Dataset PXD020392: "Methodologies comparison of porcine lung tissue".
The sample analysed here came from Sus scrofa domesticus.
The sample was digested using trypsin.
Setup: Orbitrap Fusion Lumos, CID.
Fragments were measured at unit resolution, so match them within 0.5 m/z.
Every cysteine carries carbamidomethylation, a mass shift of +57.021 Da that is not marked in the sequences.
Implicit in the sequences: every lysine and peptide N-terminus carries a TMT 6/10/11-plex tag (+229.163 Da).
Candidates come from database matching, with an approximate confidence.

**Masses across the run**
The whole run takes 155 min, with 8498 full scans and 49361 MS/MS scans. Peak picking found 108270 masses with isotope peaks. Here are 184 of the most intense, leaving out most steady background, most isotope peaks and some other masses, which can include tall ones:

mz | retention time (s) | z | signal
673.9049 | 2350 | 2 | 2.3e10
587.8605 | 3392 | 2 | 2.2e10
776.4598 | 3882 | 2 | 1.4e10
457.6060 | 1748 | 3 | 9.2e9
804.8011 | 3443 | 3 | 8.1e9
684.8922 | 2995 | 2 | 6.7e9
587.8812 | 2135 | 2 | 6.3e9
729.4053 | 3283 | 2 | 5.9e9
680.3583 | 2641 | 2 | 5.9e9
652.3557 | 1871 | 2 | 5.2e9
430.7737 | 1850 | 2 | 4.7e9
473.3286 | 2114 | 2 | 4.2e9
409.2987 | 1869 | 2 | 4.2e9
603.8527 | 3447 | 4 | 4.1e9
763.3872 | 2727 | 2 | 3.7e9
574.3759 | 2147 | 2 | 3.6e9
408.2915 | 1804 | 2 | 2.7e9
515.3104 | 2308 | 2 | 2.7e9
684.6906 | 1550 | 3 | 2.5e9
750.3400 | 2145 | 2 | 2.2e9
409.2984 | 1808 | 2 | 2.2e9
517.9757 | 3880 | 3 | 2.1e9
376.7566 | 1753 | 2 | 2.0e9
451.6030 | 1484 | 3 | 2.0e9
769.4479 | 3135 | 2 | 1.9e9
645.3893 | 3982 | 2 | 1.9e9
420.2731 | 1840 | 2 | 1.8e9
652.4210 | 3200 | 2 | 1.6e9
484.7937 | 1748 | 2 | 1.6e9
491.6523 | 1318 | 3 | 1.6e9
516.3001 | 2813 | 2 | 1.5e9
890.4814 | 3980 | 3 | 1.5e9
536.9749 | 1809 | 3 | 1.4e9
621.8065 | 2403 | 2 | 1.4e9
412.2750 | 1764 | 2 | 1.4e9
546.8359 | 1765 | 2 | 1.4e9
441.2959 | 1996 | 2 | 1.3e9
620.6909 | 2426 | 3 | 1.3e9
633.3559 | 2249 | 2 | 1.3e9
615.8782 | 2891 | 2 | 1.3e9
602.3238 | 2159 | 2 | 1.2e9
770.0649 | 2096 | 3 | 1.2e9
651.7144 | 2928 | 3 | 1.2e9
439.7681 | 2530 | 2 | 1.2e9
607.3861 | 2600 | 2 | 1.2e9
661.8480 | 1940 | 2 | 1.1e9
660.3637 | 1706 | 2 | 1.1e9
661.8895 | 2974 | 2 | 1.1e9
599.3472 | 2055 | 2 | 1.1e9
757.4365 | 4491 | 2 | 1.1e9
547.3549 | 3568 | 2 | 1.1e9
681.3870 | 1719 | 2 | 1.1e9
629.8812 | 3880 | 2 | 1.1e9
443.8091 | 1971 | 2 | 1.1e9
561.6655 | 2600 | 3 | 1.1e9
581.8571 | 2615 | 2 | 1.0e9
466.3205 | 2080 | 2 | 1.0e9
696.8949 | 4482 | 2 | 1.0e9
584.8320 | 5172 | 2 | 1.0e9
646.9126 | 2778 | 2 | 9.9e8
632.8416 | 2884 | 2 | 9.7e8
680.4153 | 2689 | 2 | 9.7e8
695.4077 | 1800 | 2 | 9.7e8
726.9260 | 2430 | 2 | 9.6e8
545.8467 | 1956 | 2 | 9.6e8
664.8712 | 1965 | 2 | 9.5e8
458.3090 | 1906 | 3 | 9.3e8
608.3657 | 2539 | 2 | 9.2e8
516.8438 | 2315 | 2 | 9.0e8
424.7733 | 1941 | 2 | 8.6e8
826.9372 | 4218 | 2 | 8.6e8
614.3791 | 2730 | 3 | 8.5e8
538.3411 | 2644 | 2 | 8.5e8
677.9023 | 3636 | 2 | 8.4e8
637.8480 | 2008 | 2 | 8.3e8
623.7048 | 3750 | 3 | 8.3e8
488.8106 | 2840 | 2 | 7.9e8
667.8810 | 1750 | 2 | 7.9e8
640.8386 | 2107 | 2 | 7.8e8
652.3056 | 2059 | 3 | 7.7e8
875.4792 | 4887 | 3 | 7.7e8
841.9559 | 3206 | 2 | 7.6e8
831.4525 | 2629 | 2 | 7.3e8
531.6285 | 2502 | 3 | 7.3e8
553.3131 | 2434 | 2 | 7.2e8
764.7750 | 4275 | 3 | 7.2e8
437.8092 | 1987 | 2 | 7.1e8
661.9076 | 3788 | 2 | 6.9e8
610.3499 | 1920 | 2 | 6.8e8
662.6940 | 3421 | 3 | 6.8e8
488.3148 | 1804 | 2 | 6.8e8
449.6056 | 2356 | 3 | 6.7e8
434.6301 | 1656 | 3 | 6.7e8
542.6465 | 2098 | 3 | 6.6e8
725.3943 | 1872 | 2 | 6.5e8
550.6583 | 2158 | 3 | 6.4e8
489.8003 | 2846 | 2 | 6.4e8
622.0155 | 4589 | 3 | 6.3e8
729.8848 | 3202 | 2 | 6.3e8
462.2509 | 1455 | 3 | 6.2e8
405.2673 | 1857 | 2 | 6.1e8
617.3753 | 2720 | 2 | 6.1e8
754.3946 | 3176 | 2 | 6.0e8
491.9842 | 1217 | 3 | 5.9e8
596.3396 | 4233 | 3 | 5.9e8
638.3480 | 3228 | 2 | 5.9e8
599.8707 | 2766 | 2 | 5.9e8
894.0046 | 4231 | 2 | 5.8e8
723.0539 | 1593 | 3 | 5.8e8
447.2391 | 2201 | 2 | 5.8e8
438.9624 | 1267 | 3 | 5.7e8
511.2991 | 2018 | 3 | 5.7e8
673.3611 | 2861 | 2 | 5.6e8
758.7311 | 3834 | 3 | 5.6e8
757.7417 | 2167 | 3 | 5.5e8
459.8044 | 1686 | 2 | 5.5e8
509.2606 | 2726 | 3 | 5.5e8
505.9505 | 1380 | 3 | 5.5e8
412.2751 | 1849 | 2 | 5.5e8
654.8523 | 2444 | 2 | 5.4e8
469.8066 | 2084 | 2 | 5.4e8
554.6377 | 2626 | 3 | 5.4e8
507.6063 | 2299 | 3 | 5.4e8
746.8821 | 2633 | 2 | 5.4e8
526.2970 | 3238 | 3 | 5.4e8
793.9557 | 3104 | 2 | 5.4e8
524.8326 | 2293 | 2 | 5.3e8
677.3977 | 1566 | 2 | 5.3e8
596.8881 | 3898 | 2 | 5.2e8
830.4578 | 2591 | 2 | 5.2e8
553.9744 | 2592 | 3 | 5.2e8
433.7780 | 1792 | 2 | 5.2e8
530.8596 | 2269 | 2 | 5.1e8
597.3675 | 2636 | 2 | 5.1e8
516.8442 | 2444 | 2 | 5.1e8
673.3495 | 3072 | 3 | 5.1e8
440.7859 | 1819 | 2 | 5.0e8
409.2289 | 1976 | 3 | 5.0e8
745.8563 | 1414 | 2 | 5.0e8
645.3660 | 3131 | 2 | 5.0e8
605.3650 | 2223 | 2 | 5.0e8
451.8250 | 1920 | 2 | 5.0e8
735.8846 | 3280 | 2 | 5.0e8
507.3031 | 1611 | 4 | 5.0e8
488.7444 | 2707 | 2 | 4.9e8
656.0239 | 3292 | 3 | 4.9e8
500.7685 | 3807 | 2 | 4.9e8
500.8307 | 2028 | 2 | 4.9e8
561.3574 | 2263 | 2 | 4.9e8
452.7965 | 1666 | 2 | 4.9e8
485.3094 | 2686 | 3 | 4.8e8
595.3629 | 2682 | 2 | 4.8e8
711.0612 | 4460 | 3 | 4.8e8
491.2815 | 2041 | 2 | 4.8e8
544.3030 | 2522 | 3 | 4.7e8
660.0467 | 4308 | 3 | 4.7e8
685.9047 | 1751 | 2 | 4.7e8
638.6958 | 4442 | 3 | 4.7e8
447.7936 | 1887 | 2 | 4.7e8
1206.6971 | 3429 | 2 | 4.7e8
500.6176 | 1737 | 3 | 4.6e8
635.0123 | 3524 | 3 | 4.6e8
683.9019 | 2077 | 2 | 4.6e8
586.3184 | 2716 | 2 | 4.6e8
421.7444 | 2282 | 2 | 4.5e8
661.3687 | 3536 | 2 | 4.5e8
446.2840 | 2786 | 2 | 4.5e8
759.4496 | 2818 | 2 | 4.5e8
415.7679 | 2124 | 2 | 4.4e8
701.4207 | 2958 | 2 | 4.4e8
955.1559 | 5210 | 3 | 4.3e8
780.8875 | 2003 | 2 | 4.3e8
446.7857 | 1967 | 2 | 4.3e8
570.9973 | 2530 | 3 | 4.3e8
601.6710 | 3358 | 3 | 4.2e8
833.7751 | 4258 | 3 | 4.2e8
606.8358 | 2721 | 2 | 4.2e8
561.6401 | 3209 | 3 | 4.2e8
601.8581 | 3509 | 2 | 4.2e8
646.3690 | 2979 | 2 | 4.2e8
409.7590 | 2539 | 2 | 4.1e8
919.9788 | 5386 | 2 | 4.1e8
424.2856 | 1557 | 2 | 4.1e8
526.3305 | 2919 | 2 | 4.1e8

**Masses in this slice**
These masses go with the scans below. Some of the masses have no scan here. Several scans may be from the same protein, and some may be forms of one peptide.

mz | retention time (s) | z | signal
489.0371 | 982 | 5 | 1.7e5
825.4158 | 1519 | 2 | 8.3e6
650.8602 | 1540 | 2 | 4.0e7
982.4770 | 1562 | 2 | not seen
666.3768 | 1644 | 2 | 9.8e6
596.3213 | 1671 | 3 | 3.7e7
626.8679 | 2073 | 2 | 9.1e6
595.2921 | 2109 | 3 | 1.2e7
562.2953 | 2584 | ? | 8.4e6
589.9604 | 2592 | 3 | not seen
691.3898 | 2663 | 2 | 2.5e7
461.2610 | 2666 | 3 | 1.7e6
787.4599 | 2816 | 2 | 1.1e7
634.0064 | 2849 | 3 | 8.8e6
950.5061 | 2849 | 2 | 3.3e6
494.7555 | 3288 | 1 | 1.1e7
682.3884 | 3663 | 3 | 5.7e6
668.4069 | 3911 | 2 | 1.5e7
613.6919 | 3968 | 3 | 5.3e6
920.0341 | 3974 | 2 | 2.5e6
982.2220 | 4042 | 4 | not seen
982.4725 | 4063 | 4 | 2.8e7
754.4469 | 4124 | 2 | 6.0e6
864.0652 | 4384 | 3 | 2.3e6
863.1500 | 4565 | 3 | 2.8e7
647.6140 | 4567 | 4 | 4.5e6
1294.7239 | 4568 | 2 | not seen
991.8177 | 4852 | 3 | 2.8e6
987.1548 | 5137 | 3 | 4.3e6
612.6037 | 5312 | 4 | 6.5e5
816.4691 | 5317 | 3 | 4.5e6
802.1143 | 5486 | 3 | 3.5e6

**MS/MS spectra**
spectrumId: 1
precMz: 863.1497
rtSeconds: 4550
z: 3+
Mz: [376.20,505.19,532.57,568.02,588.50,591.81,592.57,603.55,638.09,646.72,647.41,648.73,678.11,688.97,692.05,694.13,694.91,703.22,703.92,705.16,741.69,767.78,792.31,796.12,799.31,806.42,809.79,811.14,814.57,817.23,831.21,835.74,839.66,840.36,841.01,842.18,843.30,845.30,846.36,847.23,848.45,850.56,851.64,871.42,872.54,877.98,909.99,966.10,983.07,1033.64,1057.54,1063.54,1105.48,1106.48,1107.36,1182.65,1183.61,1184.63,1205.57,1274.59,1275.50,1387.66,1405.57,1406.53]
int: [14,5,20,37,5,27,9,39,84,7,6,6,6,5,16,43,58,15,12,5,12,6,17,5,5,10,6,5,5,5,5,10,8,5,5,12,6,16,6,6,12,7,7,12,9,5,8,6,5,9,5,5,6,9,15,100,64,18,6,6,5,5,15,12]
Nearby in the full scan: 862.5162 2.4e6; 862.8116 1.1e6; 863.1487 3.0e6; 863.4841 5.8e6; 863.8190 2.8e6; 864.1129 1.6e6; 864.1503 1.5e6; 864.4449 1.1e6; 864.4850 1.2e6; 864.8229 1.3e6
Best hit: AIQTYQEAASLPDVPADLVK
Confidence: very likely
Peak labels:
| m/z | ion |
|---|---|
| 1182.65 | y9 |
| 638.09 | b10-18^2 |
| 1183.61 | y9+i |
| 694.13 | b11-18^2 |
| 603.55 | b9^2 |
| 568.02 | b8^2 |
| 591.81 | y9^2 |
| 692.05 | y11^2 |
| 1405.57 | b11 |
| 703.22 | y4 or b11^2 |
| 376.20 | y1 |
| 871.42 | y6 |
| 1406.53 | b11+i |
| 806.42 | b5 |
| 1106.48 | b19^2 or a8 |
| 872.54 | y6+i |
| 646.72 | b10^2 |
| 1274.59 | b10-18 |
| 1205.57 | b9 |
| 1275.50 | b10-18+i |
| 1063.54 | b7 |
| 1387.66 | b11-18 |
| 588.50 | y3 |

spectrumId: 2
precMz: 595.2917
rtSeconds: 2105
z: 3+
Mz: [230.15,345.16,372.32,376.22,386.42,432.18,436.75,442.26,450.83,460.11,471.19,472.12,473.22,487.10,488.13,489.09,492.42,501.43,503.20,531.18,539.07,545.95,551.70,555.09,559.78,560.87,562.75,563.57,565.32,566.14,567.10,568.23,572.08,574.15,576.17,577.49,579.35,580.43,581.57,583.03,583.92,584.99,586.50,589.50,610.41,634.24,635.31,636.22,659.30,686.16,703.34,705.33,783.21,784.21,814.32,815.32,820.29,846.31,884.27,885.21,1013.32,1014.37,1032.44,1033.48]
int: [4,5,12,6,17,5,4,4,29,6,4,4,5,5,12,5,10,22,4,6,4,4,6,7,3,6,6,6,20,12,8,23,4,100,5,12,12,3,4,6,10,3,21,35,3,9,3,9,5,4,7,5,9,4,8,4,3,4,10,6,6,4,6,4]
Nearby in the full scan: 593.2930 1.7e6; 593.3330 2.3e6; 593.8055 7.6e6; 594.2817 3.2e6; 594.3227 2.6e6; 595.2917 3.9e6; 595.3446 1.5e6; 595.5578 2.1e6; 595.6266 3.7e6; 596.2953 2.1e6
Best hit: LQYHETFAEM[Oxidation]NR
Confidence: near certain
Peak labels:
| m/z | ion |
|---|---|
| 589.50 | parent-18^3 |
| 450.83 | b5^2 |
| 501.43 | b6^2 |
| 386.42 | b4^2 |
| 884.27 | y7 |
| 492.42 | b6-18^2 |
| 636.22 | y5 |
| 634.24 | b3 |
| 783.21 | y6 |
| 885.21 | y7+i |
| 1013.32 | y8 |
| 784.21 | y6+i |
| 471.19 | b2 |
| 1014.37 | y8+i |
| 635.31 | b3+i |
| 610.41 | b8^2 |

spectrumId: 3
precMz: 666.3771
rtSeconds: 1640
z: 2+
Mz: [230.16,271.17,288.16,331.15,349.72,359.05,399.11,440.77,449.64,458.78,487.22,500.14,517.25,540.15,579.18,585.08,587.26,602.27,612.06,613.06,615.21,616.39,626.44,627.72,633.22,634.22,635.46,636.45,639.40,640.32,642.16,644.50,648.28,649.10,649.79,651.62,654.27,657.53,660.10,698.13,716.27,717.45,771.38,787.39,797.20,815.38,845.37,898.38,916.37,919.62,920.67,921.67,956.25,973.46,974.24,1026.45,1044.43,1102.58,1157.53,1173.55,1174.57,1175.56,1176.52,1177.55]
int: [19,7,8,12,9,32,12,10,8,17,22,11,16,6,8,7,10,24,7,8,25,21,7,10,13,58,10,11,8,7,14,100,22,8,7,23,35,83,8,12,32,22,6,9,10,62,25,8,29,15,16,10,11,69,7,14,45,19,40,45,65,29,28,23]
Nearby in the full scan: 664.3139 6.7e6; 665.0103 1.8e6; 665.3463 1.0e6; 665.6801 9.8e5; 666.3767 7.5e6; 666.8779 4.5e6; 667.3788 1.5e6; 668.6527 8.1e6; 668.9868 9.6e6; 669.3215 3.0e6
Best hit: EQQTVTQLR
Confidence: near certain
Peak labels:
| m/z | ion |
|---|---|
| 657.53 | parent-18^2 |
| 973.46 | y8 |
| 815.38 | b5 |
| 1044.43 | b7 |
| 1157.53 | b8 |
| 716.27 | b4 |
| 359.05 | b1 |
| 916.37 | b6 |
| 615.21 | b3 |
| 845.37 | y7 |
| 487.22 | b2 |
| 517.25 | y4 |
| 1026.45 | b7-18 |
| 331.15 | a1 |
| 399.11 | y3-17 |
| 500.14 | y4-17 |
| 587.26 | a3 |
| 787.39 | a5 |
| 898.38 | b6-18 |
| 288.16 | y2 |
| 271.17 | y2-17 |

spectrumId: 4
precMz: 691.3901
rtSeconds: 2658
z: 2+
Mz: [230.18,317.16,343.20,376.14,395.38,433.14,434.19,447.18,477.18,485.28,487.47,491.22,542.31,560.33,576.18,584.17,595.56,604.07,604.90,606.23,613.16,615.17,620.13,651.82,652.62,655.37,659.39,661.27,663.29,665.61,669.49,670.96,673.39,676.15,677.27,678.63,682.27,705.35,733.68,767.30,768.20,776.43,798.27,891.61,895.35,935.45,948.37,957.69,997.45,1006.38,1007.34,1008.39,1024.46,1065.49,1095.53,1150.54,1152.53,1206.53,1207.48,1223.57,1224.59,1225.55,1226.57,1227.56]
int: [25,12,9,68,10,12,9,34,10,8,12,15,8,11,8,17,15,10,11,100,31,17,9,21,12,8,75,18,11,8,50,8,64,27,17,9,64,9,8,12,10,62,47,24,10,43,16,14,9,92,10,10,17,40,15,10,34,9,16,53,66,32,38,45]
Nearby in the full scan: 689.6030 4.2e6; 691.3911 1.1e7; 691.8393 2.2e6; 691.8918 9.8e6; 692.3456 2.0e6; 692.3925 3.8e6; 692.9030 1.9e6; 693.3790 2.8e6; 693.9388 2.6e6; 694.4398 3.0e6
Best hit: GFGDVTEAK
Confidence: near certain
Peak labels:
| m/z | ion |
|---|---|
| 606.23 | b4 |
| 1006.38 | b8 |
| 376.14 | y1 |
| 682.27 | parent-18^2 |
| 776.43 | y5 |
| 935.45 | b7 |
| 447.18 | y2 |
| 891.61 | y6 |
| 948.37 | y7 |
| 491.22 | b3 |
| 1095.53 | y8 |
| 1007.34 | b8+i |
| 705.35 | b5 |
| 576.18 | y3 |

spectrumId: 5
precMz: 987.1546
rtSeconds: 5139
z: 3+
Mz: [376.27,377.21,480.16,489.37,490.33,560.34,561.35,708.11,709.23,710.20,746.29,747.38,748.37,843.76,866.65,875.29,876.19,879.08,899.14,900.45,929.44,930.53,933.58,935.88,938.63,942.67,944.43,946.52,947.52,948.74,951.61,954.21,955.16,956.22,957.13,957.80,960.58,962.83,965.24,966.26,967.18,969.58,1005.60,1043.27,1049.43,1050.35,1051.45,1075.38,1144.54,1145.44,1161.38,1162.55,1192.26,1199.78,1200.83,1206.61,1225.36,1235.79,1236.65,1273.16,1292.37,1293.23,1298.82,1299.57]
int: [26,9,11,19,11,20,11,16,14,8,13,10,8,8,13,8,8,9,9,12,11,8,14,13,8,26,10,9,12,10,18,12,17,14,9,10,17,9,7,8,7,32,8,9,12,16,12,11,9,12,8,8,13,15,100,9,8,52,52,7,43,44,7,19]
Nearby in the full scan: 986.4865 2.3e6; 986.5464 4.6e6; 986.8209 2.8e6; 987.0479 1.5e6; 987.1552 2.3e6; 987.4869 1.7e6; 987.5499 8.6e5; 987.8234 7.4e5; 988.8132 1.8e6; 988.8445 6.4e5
Best hit: SYPMPDEPFCTELSAEQ[Deamidated]WALK with an M+1 precursor
Confidence: toss-up
Close rivals: SYPMPDEPFCTELSAEQWALK with an M+2 precursor (toss-up)
Deamidation and a 13C precursor both add about 1 Da.
Peak labels (best match):
| m/z | ion |
|---|---|
| 1235.79 | b19^2 |
| 1292.37 | b20^2 |
| 376.27 | y1 |
| 942.67 | b14^2 |
| 560.34 | y3 |
| 489.37 | y2 |
| 708.11 | b4 |
| 933.58 | b14-18^2 |
| 746.29 | y4 |
| 1049.43 | b7 |
| 1075.38 | y7 |
| 480.16 | b2 |
| 377.21 | y1+i |
| 899.14 | b13^2 |
| 1144.54 | y8-18 |
| 1162.55 | y8 |
| 875.29 | y5 |

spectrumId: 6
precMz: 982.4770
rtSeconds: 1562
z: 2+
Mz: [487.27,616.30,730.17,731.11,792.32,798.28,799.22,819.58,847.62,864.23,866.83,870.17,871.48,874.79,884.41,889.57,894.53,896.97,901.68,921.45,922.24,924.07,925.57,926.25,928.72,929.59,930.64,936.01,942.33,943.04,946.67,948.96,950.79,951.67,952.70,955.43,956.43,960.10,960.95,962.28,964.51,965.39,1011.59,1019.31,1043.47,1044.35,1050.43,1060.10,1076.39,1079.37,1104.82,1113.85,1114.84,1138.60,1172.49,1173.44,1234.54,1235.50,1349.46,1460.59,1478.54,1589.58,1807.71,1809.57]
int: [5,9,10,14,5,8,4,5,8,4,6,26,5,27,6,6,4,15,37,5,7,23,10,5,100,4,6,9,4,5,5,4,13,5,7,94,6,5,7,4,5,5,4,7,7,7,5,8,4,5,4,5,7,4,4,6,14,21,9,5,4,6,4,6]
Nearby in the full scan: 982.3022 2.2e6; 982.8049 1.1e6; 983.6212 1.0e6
Best hit: QEENPSEETGEEK
Confidence: very likely
Peak labels:
| m/z | ion |
|---|---|
| 1234.54 | y9 |
| 730.17 | b4 |
| 616.30 | b3 |
| 1043.47 | b7 |
| 1589.58 | y12-17 |
| 1460.59 | y11-17 |
| 921.45 | y6 |
| 1050.43 | y7 |
| 792.32 | y5 |
| 1172.49 | b8 |

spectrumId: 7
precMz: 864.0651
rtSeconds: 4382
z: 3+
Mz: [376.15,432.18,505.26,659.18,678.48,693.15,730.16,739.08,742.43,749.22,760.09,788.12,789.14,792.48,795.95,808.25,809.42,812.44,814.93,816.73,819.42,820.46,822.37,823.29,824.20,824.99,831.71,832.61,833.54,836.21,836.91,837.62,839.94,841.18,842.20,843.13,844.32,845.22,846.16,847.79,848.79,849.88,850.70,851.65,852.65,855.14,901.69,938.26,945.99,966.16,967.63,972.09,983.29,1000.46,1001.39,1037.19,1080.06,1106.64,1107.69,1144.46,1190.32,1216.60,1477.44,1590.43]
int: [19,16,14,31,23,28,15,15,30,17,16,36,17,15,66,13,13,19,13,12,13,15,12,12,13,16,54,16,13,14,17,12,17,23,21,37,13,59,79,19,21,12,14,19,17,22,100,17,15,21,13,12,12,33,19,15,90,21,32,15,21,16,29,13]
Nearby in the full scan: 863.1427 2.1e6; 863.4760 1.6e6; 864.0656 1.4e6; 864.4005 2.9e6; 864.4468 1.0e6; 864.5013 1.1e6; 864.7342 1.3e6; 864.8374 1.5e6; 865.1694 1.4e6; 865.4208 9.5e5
Best hit: ELEDDDDEDGDIVLENLEQR
Confidence: near certain
Peak labels:
| m/z | ion |
|---|---|
| 901.69 | b14^2 |
| 1080.06 | b17^2 |
| 795.95 | b12^2 |
| 845.22 | b13^2 |
| 788.12 | y6 |
| 1000.46 | y8 |
| 659.18 | y5 |
| 1477.44 | b11 |
| 1190.32 | b8 |
| 1001.39 | y8+i |
| 938.26 | y16^2 |
| 789.14 | y6+i |
| 432.18 | y3 |
| 1144.46 | b18^2 |
| 739.08 | b11^2 |
| 730.16 | b11-18^2 |
| 836.21 | b13-18^2 |
| 1590.43 | b12 |
| 823.29 | y14^2 |

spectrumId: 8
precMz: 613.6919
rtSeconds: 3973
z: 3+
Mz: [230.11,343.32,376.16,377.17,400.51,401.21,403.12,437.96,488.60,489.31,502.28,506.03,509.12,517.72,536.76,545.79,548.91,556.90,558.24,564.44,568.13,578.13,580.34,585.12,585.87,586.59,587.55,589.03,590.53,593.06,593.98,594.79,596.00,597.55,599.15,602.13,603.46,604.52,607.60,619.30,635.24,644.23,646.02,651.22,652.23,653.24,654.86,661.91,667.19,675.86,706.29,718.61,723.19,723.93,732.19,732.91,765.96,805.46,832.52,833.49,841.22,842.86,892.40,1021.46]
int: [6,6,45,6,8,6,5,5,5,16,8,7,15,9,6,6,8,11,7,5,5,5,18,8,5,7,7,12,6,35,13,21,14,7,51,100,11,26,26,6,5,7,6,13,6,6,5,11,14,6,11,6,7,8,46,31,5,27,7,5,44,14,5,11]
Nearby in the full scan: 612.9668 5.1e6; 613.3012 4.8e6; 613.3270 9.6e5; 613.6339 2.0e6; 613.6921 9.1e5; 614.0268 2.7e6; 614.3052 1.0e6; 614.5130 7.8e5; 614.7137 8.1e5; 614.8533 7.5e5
Best hit: IYSLVSENTNLK
Confidence: near certain
Peak labels:
| m/z | ion |
|---|---|
| 732.19 | b11^2 |
| 376.16 | y1 |
| 593.06 | b3 |
| 805.46 | b5 |
| 607.60 | parent-18^3 |
| 489.31 | y2 |
| 593.98 | b3+i |
| 706.29 | b4 |
| 603.46 | y3 |
| 1021.46 | b7 |
| 517.72 | y7^2 |
| 675.86 | b10^2 |
| 343.32 | b1 |
| 377.17 | y1+i |
| 892.40 | b6 |

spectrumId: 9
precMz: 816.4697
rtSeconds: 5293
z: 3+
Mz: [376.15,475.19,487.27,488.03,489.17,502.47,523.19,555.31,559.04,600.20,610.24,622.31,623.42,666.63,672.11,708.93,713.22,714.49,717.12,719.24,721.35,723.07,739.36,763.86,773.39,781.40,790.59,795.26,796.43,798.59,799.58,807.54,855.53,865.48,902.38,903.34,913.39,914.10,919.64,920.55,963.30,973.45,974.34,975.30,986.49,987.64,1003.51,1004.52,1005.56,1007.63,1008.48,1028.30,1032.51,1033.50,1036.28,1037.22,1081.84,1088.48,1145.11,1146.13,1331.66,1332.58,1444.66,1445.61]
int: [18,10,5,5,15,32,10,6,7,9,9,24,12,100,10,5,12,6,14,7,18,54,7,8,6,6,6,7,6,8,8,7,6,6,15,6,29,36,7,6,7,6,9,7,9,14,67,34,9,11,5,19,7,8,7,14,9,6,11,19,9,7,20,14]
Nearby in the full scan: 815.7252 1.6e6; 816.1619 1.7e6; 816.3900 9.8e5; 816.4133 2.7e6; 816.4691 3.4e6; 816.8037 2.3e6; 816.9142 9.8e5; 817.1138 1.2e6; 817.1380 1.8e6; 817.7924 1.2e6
Best hit: VLIFQEENEIPANVFVK
Confidence: near certain
Peak labels:
| m/z | ion |
|---|---|
| 666.63 | b9^2 |
| 1003.51 | y7 |
| 723.07 | b10^2 |
| 1004.52 | y7+i |
| 502.47 | y7^2 |
| 913.39 | b14^2 |
| 622.31 | y3 |
| 1444.66 | b10 |
| 376.15 | y1 |
| 721.35 | y4 |
| 1445.61 | b10+i |
| 475.19 | y2 |
| 1331.66 | b9 |
| 986.49 | y7-17 |
| 559.04 | y8^2 |
| 1332.58 | b9+i |
| 1088.48 | b7 |
| 555.31 | b3 |

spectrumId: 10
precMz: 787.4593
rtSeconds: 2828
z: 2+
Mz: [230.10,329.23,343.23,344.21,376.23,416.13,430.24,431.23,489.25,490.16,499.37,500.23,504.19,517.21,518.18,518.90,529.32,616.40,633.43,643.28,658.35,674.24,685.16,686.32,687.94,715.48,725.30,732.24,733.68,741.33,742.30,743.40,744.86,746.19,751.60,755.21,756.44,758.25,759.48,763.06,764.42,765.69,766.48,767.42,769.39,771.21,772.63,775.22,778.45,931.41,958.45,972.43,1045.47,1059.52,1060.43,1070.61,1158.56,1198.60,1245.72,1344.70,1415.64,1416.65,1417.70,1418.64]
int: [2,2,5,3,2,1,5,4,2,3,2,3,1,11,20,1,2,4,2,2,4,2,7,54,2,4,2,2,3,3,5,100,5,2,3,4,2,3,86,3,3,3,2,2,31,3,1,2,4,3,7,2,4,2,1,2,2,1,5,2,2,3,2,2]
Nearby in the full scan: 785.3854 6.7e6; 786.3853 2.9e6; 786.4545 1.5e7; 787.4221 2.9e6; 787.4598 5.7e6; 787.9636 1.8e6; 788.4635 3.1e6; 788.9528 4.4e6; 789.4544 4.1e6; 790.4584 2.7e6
Best hit: VSLSPEVEQK
Confidence: very likely
Peak labels:
| m/z | ion |
|---|---|
| 958.45 | y6 |
| 1245.72 | y9 |
| 715.48 | y4-17 |
| 1045.47 | y7 |
| 778.45 | parent-18^2 |
| 1070.61 | b8 |
| 529.32 | b3 |
| 376.23 | y1 |
| 1198.60 | b9 |

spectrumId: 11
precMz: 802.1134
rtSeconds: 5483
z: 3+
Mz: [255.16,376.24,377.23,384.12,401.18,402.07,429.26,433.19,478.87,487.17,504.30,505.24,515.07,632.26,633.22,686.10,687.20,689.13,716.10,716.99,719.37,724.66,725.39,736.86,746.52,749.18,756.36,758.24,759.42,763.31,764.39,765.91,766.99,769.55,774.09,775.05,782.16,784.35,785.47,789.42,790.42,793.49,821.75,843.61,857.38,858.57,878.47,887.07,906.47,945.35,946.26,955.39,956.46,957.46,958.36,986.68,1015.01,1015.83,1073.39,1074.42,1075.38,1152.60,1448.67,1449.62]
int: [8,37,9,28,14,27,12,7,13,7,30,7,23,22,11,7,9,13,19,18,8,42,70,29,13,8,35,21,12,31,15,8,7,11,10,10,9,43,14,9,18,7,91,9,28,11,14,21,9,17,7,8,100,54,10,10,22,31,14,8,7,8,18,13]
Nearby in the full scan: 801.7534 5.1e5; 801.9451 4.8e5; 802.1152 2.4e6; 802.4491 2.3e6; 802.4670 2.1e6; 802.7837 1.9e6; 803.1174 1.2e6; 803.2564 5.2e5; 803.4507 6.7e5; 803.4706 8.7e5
Best hit: ISVNN[Deamidated]VVPVFDNLMQQK
Confidence: toss-up
Close rivals: ISVN[Deamidated]NVVPVFDNLMQQK (toss-up)
The peaks do not settle the modification site.
Peak labels (best match):
| m/z | ion |
|---|---|
| 956.46 | b7 |
| 821.75 | b13^2 |
| 725.39 | y10^2 |
| 957.46 | b7+i |
| 376.24 | y1 |
| 756.36 | b12-18^2 |
| 763.31 | y4 |
| 504.30 | y2 |
| 857.38 | b6 |
| 1015.01 | b16^2 |
| 632.26 | y3 |
| 887.07 | b14^2 |
| 758.24 | b5 |
| 1448.67 | y10 |
| 764.39 | y4+i |
| 1449.62 | y10+i |
| 478.87 | b7^2 |
| 759.42 | b5+i |
| 429.26 | b6^2 |
| 633.22 | y3+i |
| 858.57 | b6+i |
| 377.23 | y1+i |
| 1152.60 | b9 |
| 487.17 | y2-17 |
| 505.24 | y2+i |

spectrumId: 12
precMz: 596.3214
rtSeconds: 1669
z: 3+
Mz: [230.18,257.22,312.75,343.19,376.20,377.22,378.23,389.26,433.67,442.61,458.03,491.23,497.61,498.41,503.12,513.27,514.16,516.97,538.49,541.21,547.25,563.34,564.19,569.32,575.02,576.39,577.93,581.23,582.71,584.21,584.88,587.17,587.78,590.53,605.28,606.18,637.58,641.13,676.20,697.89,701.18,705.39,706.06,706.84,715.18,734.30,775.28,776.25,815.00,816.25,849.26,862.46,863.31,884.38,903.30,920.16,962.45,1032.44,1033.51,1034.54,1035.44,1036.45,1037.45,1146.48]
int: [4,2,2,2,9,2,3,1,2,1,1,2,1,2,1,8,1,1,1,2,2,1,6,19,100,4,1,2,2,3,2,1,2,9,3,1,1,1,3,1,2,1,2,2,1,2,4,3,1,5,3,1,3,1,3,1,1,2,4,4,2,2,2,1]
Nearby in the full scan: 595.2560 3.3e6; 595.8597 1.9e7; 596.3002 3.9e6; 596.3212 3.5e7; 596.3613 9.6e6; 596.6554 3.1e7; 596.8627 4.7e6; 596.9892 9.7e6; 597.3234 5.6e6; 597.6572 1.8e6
Best hit: M[Oxidation]LDAVQENQHK
Confidence: near certain
Peak labels:
| m/z | ion |
|---|---|
| 376.20 | y1 |
| 590.53 | parent-18^3 |
| 513.27 | y2 |
| 775.28 | b5 |
| 378.23 | y4^2 |
| 676.20 | b4 |
| 903.30 | b6 |
| 605.28 | b3 |
| 1032.44 | b7 |
| 257.22 | y2^2 |
| 582.71 | y8-18^2 |
| 433.67 | y5-18^2 |
| 514.16 | y2+i |
| 606.18 | b3+i |

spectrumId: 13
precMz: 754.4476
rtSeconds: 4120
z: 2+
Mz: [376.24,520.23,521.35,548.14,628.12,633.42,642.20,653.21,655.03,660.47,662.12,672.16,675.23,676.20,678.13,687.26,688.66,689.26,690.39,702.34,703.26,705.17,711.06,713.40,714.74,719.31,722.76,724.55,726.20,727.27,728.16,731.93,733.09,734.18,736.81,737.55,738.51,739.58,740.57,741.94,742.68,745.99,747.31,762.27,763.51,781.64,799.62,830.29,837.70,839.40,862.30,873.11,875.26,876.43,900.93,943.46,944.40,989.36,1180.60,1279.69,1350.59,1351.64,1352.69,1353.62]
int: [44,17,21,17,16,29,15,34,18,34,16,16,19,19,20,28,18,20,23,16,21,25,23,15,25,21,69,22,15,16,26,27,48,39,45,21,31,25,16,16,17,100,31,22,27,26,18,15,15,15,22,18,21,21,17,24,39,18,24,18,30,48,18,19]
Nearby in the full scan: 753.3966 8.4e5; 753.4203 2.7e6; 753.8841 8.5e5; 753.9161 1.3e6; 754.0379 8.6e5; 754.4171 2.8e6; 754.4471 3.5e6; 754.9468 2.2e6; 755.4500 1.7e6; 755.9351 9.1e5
Best hit: GFNVDLLSGK
Confidence: likely
Peak labels:
| m/z | ion |
|---|---|
| 376.24 | y1 |
| 633.42 | y4 |
| 762.27 | b5 |
| 548.14 | b3 |
| 520.23 | y3 or a3 |

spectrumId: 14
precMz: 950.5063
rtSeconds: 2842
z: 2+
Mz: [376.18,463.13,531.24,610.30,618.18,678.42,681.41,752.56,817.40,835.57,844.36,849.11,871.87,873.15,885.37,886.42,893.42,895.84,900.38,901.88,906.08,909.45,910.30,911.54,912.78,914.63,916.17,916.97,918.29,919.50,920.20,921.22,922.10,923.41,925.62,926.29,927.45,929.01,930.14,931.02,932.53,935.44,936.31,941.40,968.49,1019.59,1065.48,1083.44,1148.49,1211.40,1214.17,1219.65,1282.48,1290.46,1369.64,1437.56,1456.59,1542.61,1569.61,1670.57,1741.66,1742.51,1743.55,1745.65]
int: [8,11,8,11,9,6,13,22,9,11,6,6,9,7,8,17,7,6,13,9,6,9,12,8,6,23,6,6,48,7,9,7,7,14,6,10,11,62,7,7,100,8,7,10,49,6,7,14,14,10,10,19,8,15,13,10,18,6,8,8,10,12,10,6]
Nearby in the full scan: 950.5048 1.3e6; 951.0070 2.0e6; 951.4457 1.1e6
Best hit: TLSSAQDSEAAFSK
Confidence: near certain
Peak labels:
| m/z | ion |
|---|---|
| 932.53 | b7 |
| 968.49 | y7 |
| 752.56 | y5 |
| 1219.65 | b10 |
| 1456.59 | y12 |
| 1290.46 | b11 |
| 1148.49 | b9 |
| 1083.44 | y8 |
| 681.41 | y4 |
| 1369.64 | y11 |
| 463.13 | y2 |
| 610.30 | y3 |
| 1211.40 | y9 |
| 941.40 | parent-18^2 |
| 1437.56 | b12 |
| 817.40 | b6 |
| 618.18 | b4 |
| 1282.48 | y10 |
| 376.18 | y1 |
| 1569.61 | y13 |
| 531.24 | b3 |
| 1065.48 | y8-18 |
| 1019.59 | b8 |

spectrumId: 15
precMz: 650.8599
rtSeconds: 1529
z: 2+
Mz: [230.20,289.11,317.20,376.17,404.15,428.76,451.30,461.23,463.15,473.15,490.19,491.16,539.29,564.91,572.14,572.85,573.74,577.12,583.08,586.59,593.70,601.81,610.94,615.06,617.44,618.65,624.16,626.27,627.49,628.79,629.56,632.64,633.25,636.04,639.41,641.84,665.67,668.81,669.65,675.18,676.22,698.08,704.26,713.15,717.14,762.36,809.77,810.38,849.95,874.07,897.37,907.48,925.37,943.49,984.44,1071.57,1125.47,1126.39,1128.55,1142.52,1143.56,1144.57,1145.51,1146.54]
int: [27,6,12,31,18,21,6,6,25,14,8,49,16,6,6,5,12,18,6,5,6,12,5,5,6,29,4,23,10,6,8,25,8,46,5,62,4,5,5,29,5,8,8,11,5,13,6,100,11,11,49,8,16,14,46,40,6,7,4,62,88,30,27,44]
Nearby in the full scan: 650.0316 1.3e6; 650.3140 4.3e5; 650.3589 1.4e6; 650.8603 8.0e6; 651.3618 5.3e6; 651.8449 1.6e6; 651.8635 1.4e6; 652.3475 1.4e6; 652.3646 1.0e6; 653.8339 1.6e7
Best hit: SSSPSSYK
Confidence: near certain
Peak labels:
| m/z | ion |
|---|---|
| 810.38 | y5 |
| 641.84 | parent-18^2 |
| 491.16 | b3 |
| 897.37 | y6 |
| 984.44 | y7 |
| 376.17 | y1 or a2 |
| 675.18 | b5 |
| 463.15 | a3 |
| 626.27 | y3 |
| 404.15 | b2 |
| 539.29 | y2 |
| 925.37 | b7 |
| 473.15 | b3-18 |
| 762.36 | b6 |
| 317.20 | b1 |
| 289.11 | a1 |
| 676.22 | b5+i |

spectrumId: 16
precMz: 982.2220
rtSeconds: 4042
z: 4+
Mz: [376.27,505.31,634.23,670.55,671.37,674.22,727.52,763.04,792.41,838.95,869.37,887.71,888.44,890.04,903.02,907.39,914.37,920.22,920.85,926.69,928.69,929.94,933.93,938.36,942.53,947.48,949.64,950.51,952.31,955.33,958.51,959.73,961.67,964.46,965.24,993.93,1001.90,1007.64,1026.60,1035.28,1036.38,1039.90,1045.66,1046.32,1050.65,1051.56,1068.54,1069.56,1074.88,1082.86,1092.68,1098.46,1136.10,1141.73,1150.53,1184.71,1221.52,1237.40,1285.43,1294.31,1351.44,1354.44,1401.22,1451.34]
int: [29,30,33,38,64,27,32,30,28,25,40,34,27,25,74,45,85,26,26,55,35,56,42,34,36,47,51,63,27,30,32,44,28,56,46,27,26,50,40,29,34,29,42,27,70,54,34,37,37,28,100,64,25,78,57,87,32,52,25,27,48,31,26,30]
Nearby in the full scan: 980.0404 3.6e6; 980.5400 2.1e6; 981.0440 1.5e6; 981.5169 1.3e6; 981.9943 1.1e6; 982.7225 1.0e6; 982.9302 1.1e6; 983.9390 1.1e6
Best hit: SLEDTLHTVDLSSDDELPHNEEALEDSAEEK
Confidence: near certain
Peak labels:
| m/z | ion |
|---|---|
| 1092.68 | y17^2 |
| 903.02 | b22^3 |
| 1050.65 | b17^2 |
| 964.46 | b24^3 |
| 929.94 | b15^2 |
| 926.69 | b23^3 |
| 1237.40 | y20^2 |
| 1351.44 | y22^2 |
| 907.39 | y6 |
| 1036.38 | y7 |
| 634.23 | y3 |
| 727.52 | b11^2 |
| 505.31 | y2 |
| 1451.34 | y24^2 |
| 1035.28 | y16^2 |
| 376.27 | y1 |
| 792.41 | y5 |
| 961.67 | y15-18^2 |
| 888.44 | b6 |
| 674.22 | b4 |
| 993.93 | b16^2 |

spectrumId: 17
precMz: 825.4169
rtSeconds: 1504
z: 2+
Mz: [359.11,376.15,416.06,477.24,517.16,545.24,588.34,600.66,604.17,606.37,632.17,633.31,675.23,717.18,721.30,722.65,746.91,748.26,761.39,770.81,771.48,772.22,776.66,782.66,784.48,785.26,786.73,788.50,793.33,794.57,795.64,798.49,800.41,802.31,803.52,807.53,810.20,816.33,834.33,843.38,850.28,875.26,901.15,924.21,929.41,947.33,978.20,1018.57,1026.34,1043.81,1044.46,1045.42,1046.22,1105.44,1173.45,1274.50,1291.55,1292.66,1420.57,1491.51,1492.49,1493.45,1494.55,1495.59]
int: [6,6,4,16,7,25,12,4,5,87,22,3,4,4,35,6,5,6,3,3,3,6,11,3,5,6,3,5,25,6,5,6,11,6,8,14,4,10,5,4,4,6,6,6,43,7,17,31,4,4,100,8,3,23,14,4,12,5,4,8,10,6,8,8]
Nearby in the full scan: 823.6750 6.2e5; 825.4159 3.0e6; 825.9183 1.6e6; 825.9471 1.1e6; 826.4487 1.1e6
Best hit: EGESPAEN[Deamidated]ETK
Confidence: near certain
Peak labels:
| m/z | ion |
|---|---|
| 1044.46 | b8 |
| 606.37 | y3 |
| 929.41 | b7 |
| 721.30 | y4 |
| 1018.57 | y7 |
| 545.24 | b3 |
| 1105.44 | y8 |
| 632.17 | b4 |
| 477.24 | y2 |
| 1173.45 | b9 |
| 1291.55 | y10 |
| 588.34 | y3-18 |
| 800.41 | b6 |
| 816.33 | parent-18^2 |
| 1045.42 | b8+i |
| 517.16 | a3 |
| 376.15 | y1 |
| 1292.66 | y10+i |
| 604.17 | a4 |
| 1026.34 | b8-18 |
| 416.06 | b2 |
| 1274.50 | b10 |
| 633.31 | b4+i |

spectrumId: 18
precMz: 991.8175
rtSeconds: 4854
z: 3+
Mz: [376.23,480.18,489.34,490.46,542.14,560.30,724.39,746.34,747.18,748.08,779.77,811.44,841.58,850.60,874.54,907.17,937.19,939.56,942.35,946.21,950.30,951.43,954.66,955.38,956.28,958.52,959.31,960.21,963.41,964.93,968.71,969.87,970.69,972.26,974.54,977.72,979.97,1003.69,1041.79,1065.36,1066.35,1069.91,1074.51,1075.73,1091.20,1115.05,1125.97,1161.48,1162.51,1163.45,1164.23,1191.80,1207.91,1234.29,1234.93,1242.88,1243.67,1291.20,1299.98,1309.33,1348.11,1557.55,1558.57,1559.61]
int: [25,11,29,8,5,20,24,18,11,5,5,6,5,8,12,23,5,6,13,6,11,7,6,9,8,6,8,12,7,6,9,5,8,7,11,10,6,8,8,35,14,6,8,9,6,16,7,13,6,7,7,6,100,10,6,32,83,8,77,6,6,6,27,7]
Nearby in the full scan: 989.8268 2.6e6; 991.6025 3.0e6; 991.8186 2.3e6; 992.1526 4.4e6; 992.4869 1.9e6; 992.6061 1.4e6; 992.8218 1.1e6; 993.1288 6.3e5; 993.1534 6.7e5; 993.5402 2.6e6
Best hit: SYPM[Oxidation]PDEPFCTELSAEQWALK
Confidence: near certain
Peak labels:
| m/z | ion |
|---|---|
| 1207.91 | b18^2 |
| 1299.98 | b20^2 |
| 1065.36 | b7 |
| 1242.88 | b19^2 |
| 489.34 | y2 |
| 376.23 | y1 |
| 724.39 | b4 |
| 907.17 | b13^2 |
| 560.30 | y3 |
| 746.34 | y4 |
| 1066.35 | b7+i |
| 1161.48 | y8 |
| 874.54 | y5 |
| 950.30 | b14^2 |
| 747.18 | y4+i |
| 480.18 | b2 |
| 1234.29 | b19-18^2 |
| 955.38 | y14^2 |
| 1003.69 | y6 |
| 850.60 | b12^2 |
| 1074.51 | y7 |
| 490.46 | y2+i |
| 1309.33 | b9 |

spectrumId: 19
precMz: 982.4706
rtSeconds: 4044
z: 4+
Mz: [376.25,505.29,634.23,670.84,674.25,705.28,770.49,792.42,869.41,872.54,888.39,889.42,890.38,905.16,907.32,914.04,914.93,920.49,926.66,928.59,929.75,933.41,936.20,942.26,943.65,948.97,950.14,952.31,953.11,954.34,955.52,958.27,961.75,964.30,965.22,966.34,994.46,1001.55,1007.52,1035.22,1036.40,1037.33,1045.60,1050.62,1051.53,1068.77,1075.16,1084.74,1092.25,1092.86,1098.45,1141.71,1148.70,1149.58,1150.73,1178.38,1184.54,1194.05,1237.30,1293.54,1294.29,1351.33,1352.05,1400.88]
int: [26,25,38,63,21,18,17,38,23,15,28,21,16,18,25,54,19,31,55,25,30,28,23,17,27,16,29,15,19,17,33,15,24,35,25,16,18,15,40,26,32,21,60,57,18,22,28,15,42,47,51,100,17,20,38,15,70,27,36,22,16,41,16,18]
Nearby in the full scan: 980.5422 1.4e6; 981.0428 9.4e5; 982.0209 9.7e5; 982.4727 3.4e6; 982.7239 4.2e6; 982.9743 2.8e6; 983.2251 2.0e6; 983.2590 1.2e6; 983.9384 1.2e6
Best hit: SLEDTLHTVDLSSDDELPHNEEALEDSAEEK with an M+1 precursor
Confidence: toss-up
Close rivals: SLEDTLHTVDLSSDDELPHN[Deamidated]EEALEDSAEEK (long shot)
Deamidation and a 13C precursor both add about 1 Da.
Peak labels (best match):
| m/z | ion |
|---|---|
| 1184.54 | b30^3 or y19-18^2 |
| 670.84 | b10^2 |
| 1045.60 | b26^3 |
| 1050.62 | b17^2 |
| 926.66 | b23^3 |
| 914.04 | y14^2 |
| 1092.86 | y17^2 |
| 1351.33 | y22^2 |
| 792.42 | y5 |
| 634.23 | y3 |
| 1237.30 | y20^2 |
| 964.30 | b24^3 |
| 1036.40 | y7 |
| 929.75 | b15^2 |
| 888.39 | b6 |
| 376.25 | y1 |
| 1035.22 | y16^2 |
| 907.32 | y6 |
| 505.29 | y2 |
| 1293.54 | y21^2 |
| 1037.33 | y7+i |
| 674.25 | b4 |
| 1149.58 | y8 |
| 1400.88 | y23^2 |
| 705.28 | y4 |
| 994.46 | b16^2 |

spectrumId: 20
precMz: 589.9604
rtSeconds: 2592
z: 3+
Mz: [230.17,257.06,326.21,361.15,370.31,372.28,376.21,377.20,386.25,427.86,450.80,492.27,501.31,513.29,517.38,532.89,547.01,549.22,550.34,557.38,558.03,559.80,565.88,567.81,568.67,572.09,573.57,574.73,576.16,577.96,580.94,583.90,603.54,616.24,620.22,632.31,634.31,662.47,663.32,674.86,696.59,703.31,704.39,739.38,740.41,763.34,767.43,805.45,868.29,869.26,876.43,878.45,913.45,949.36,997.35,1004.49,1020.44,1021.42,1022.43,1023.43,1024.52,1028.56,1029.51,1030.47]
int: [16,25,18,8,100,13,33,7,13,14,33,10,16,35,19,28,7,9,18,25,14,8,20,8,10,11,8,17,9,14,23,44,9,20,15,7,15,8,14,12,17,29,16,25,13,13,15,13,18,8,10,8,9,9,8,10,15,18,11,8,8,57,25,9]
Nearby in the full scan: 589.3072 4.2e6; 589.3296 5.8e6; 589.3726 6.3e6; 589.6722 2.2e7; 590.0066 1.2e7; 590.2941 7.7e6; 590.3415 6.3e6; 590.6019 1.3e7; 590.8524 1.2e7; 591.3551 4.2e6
Compared with scan 2, this peptide measures about 15.99 Da lighter. Recurring here: that scan's b3, b4^2, b5^2 and b6^2. Shifted by that mass: scan 2's y5 to 620.22, y6 to 767.43, y7 to 868.29, y8 to 997.35.
Best hit: LQYHETFAEMNR
Confidence: near certain
Peak labels:
| m/z | ion |
|---|---|
| 583.90 | parent-18^3 |
| 450.80 | b5^2 |
| 868.29 | y7 |
| 574.73 | b7^2 |
| 501.31 | b6^2 |
| 620.22 | y5 |
| 634.31 | b3 |
| 767.43 | y6 |
| 386.25 | b4^2 |
| 674.86 | b9^2 |
| 549.22 | y4 |
| 567.81 | y9^2 |
| 869.26 | y7+i |
| 997.35 | y8 |

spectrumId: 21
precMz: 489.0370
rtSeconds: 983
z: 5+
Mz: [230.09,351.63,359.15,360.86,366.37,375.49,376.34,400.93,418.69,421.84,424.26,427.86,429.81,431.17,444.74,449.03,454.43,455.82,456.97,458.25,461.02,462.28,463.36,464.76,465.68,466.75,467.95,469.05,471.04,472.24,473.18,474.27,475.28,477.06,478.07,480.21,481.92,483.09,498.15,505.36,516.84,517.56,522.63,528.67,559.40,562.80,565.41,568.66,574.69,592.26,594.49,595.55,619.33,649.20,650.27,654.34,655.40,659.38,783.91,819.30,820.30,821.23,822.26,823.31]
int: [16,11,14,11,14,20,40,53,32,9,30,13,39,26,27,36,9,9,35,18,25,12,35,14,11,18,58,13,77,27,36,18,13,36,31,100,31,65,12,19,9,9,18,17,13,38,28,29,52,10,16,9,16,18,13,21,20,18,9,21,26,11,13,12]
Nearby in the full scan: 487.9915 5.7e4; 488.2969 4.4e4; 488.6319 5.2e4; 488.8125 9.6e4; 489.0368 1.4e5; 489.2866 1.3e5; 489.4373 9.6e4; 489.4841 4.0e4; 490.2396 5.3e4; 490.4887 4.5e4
Best hit: DRVEEEHEDESHAGSEK
Confidence: near certain
Peak labels:
| m/z | ion |
|---|---|
| 574.69 | b12^3 |
| 376.34 | y1 |
| 562.80 | b7^2 |
| 456.97 | b9^3 |
| 418.69 | b8^3 |
| 505.36 | y2 |
| 649.20 | y4 |
| 659.38 | y10^2 |
| 592.26 | y3 |

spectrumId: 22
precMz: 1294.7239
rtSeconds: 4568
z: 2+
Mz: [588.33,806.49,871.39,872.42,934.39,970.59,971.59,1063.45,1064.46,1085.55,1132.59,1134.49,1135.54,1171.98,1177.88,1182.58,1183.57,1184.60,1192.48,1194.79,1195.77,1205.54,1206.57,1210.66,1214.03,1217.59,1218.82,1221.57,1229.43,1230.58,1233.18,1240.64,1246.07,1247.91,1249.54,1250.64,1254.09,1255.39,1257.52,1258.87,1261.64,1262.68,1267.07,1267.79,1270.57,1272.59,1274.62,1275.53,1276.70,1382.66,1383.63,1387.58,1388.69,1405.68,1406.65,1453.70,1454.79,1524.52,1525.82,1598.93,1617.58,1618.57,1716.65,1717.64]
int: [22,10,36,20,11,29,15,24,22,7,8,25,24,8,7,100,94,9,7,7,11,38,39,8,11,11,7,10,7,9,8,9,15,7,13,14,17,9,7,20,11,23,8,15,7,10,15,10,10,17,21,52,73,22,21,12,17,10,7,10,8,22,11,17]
Best hit: AIQTYQEAASLPDVPADLVK with an M+1 precursor
Confidence: near certain
Peak labels:
| m/z | ion |
|---|---|
| 1182.58 | y9 |
| 1183.57 | y9+i |
| 1388.69 | b11-17 |
| 1387.58 | b11-18 |
| 1205.54 | b9 |
| 871.39 | y6 |
| 970.59 | y7 |
| 1134.49 | b8 |
| 1063.45 | b7 |
| 588.33 | y3 |
| 1405.68 | b11 |
| 1406.65 | b11+i |
| 872.42 | y6+i |
| 1382.66 | y11 |
| 971.59 | y7+i |
| 1274.62 | b10-18 |
| 1453.70 | y12 |
| 1716.65 | b14 |
| 934.39 | b6 |
| 806.49 | b5 |
| 1085.55 | y8 |

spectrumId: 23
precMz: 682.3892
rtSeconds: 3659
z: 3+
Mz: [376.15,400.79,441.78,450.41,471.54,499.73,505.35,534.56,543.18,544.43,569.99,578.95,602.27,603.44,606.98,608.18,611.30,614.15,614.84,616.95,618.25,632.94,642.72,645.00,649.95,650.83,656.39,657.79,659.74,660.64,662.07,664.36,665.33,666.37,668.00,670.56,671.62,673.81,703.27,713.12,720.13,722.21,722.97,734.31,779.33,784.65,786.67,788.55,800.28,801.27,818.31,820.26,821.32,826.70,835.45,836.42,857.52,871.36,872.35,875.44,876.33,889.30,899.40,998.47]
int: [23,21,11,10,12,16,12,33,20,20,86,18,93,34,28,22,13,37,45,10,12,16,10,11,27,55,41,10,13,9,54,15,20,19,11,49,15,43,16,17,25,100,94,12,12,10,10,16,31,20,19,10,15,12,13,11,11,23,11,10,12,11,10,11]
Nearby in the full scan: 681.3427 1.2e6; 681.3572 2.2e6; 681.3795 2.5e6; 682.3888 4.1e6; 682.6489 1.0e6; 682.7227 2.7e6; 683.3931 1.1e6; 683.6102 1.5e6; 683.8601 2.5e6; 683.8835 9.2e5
Best hit: LQEISVVSAADTPEK
Confidence: near certain
Peak labels:
| m/z | ion |
|---|---|
| 722.21 | b12^2 |
| 602.27 | y3 |
| 569.99 | b9-18^2 |
| 614.15 | b10^2 |
| 603.44 | y3+i |
| 800.28 | b5 |
| 376.15 | y1 |
| 871.36 | y6-18 or a6 |
| 801.27 | b5+i |
| 543.18 | b8^2 |
| 818.31 | y5 |
| 578.95 | b9^2 |
| 499.73 | b7^2 |
| 703.27 | y4 |
| 835.45 | b14^2 |
| 505.35 | y2 |
| 889.30 | y6 |
| 998.47 | b7 |
| 899.40 | b6 |

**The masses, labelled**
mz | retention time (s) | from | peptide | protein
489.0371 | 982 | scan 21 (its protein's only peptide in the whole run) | DRVEEEHEDESHAGSEK | GPBP1 (rests on one peptide)
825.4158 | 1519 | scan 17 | EGESPAEN[Deamidated]ETK | Serum deprivation-response protein (A0A8D0IRC1)
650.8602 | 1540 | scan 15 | SSSPSSYK | PLG
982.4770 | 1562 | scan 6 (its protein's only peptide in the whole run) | QEENPSEETGEEK | Alpha-endosulfine (A0A4X1SER2) (rests on one peptide)
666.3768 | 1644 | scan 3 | EQQTVTQLR | UACA
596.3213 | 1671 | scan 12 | M[Oxidation]LDAVQENQHK | Serum deprivation-response protein (A0A8D0IRC1)
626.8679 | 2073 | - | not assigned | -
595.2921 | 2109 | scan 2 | LQYHETFAEM[Oxidation]NR | Cytochrome c oxidase subunit 4 (A0A8D1D0I4)
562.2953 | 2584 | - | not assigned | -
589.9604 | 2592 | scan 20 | LQYHETFAEMNR | Cytochrome c oxidase subunit 4 (A0A8D1D0I4)
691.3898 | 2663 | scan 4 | GFGDVTEAK | UBAP2L
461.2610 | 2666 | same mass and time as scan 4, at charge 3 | GFGDVTEAK | UBAP2L
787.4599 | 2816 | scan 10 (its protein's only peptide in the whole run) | VSLSPEVEQK | Uncharacterized protein (A0A4X1SEB3) (rests on one peptide)
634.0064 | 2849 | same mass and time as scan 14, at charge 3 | TLSSAQDSEAAFSK | Telomeric repeat-binding factor 2 (A0A4X1SGC4)
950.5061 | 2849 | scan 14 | TLSSAQDSEAAFSK | Telomeric repeat-binding factor 2 (A0A4X1SGC4)
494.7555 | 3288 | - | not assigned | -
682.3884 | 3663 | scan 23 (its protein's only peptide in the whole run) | LQEISVVSAADTPEK | ARAP3 (rests on one peptide)
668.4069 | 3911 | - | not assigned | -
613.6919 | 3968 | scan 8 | IYSLVSENTNLK | UACA
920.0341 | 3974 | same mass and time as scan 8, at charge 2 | IYSLVSENTNLK | UACA
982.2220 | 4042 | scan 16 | SLEDTLHTVDLSSDDELPHNEEALEDSAEEK | Serum deprivation-response protein (A0A8D0IRC1)
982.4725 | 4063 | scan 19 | SLEDTLHTVDLSSDDELPHNEEALEDSAEEK with an M+1 precursor (only a guess) | Serum deprivation-response protein (A0A8D0IRC1), if the peptide is right
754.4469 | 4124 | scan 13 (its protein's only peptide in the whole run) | GFNVDLLSGK (uncertain) | LGALS8, if the peptide is right (rests on one peptide)
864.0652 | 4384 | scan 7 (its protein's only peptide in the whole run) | ELEDDDDEDGDIVLENLEQR | Anoctamin (A0A480I4V7) (rests on one peptide)
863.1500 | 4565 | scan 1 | AIQTYQEAASLPDVPADLVK | ASPH
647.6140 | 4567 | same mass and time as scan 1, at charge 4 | AIQTYQEAASLPDVPADLVK | ASPH
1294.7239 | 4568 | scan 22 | AIQTYQEAASLPDVPADLVK with an M+1 precursor | ASPH
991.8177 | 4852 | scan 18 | SYPM[Oxidation]PDEPFCTELSAEQWALK | Cytochrome c oxidase subunit 4 (A0A8D1D0I4)
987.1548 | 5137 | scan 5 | SYPMPDEPFCTELSAEQ[Deamidated]WALK with an M+1 precursor (uncertain) | Cytochrome c oxidase subunit 4 (A0A8D1D0I4)
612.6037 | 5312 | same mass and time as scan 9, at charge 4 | VLIFQEENEIPANVFVK | Serum deprivation-response protein (A0A8D0IRC1)
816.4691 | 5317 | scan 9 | VLIFQEENEIPANVFVK | Serum deprivation-response protein (A0A8D0IRC1)
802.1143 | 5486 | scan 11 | ISVNN[Deamidated]VVPVFDNLMQQK (site uncertain) | CTSD

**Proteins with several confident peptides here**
- Scans 2, 5, 18 and 20: 2 peptides of Cytochrome c oxidase subunit 4 (A0A8D1D0I4). These scans cover residues 241-261 and 282-293 of its 448 residues.
- Scans 3 and 8: 2 peptides of Uveal autoantigen with coiled-coil domains and ankyrin repeats (UACA, A0A8D1C0P2). These scans cover residues 1126-1137 and 1430-1438 of its 1679 residues.
- Scans 9, 12, 16 and 17: 4 peptides of Serum deprivation-response protein (A0A8D0IRC1). These scans cover residues 68-78, 157-173, 192-222 and 304-314 of its 424 residues. Scan 19 may belong here too.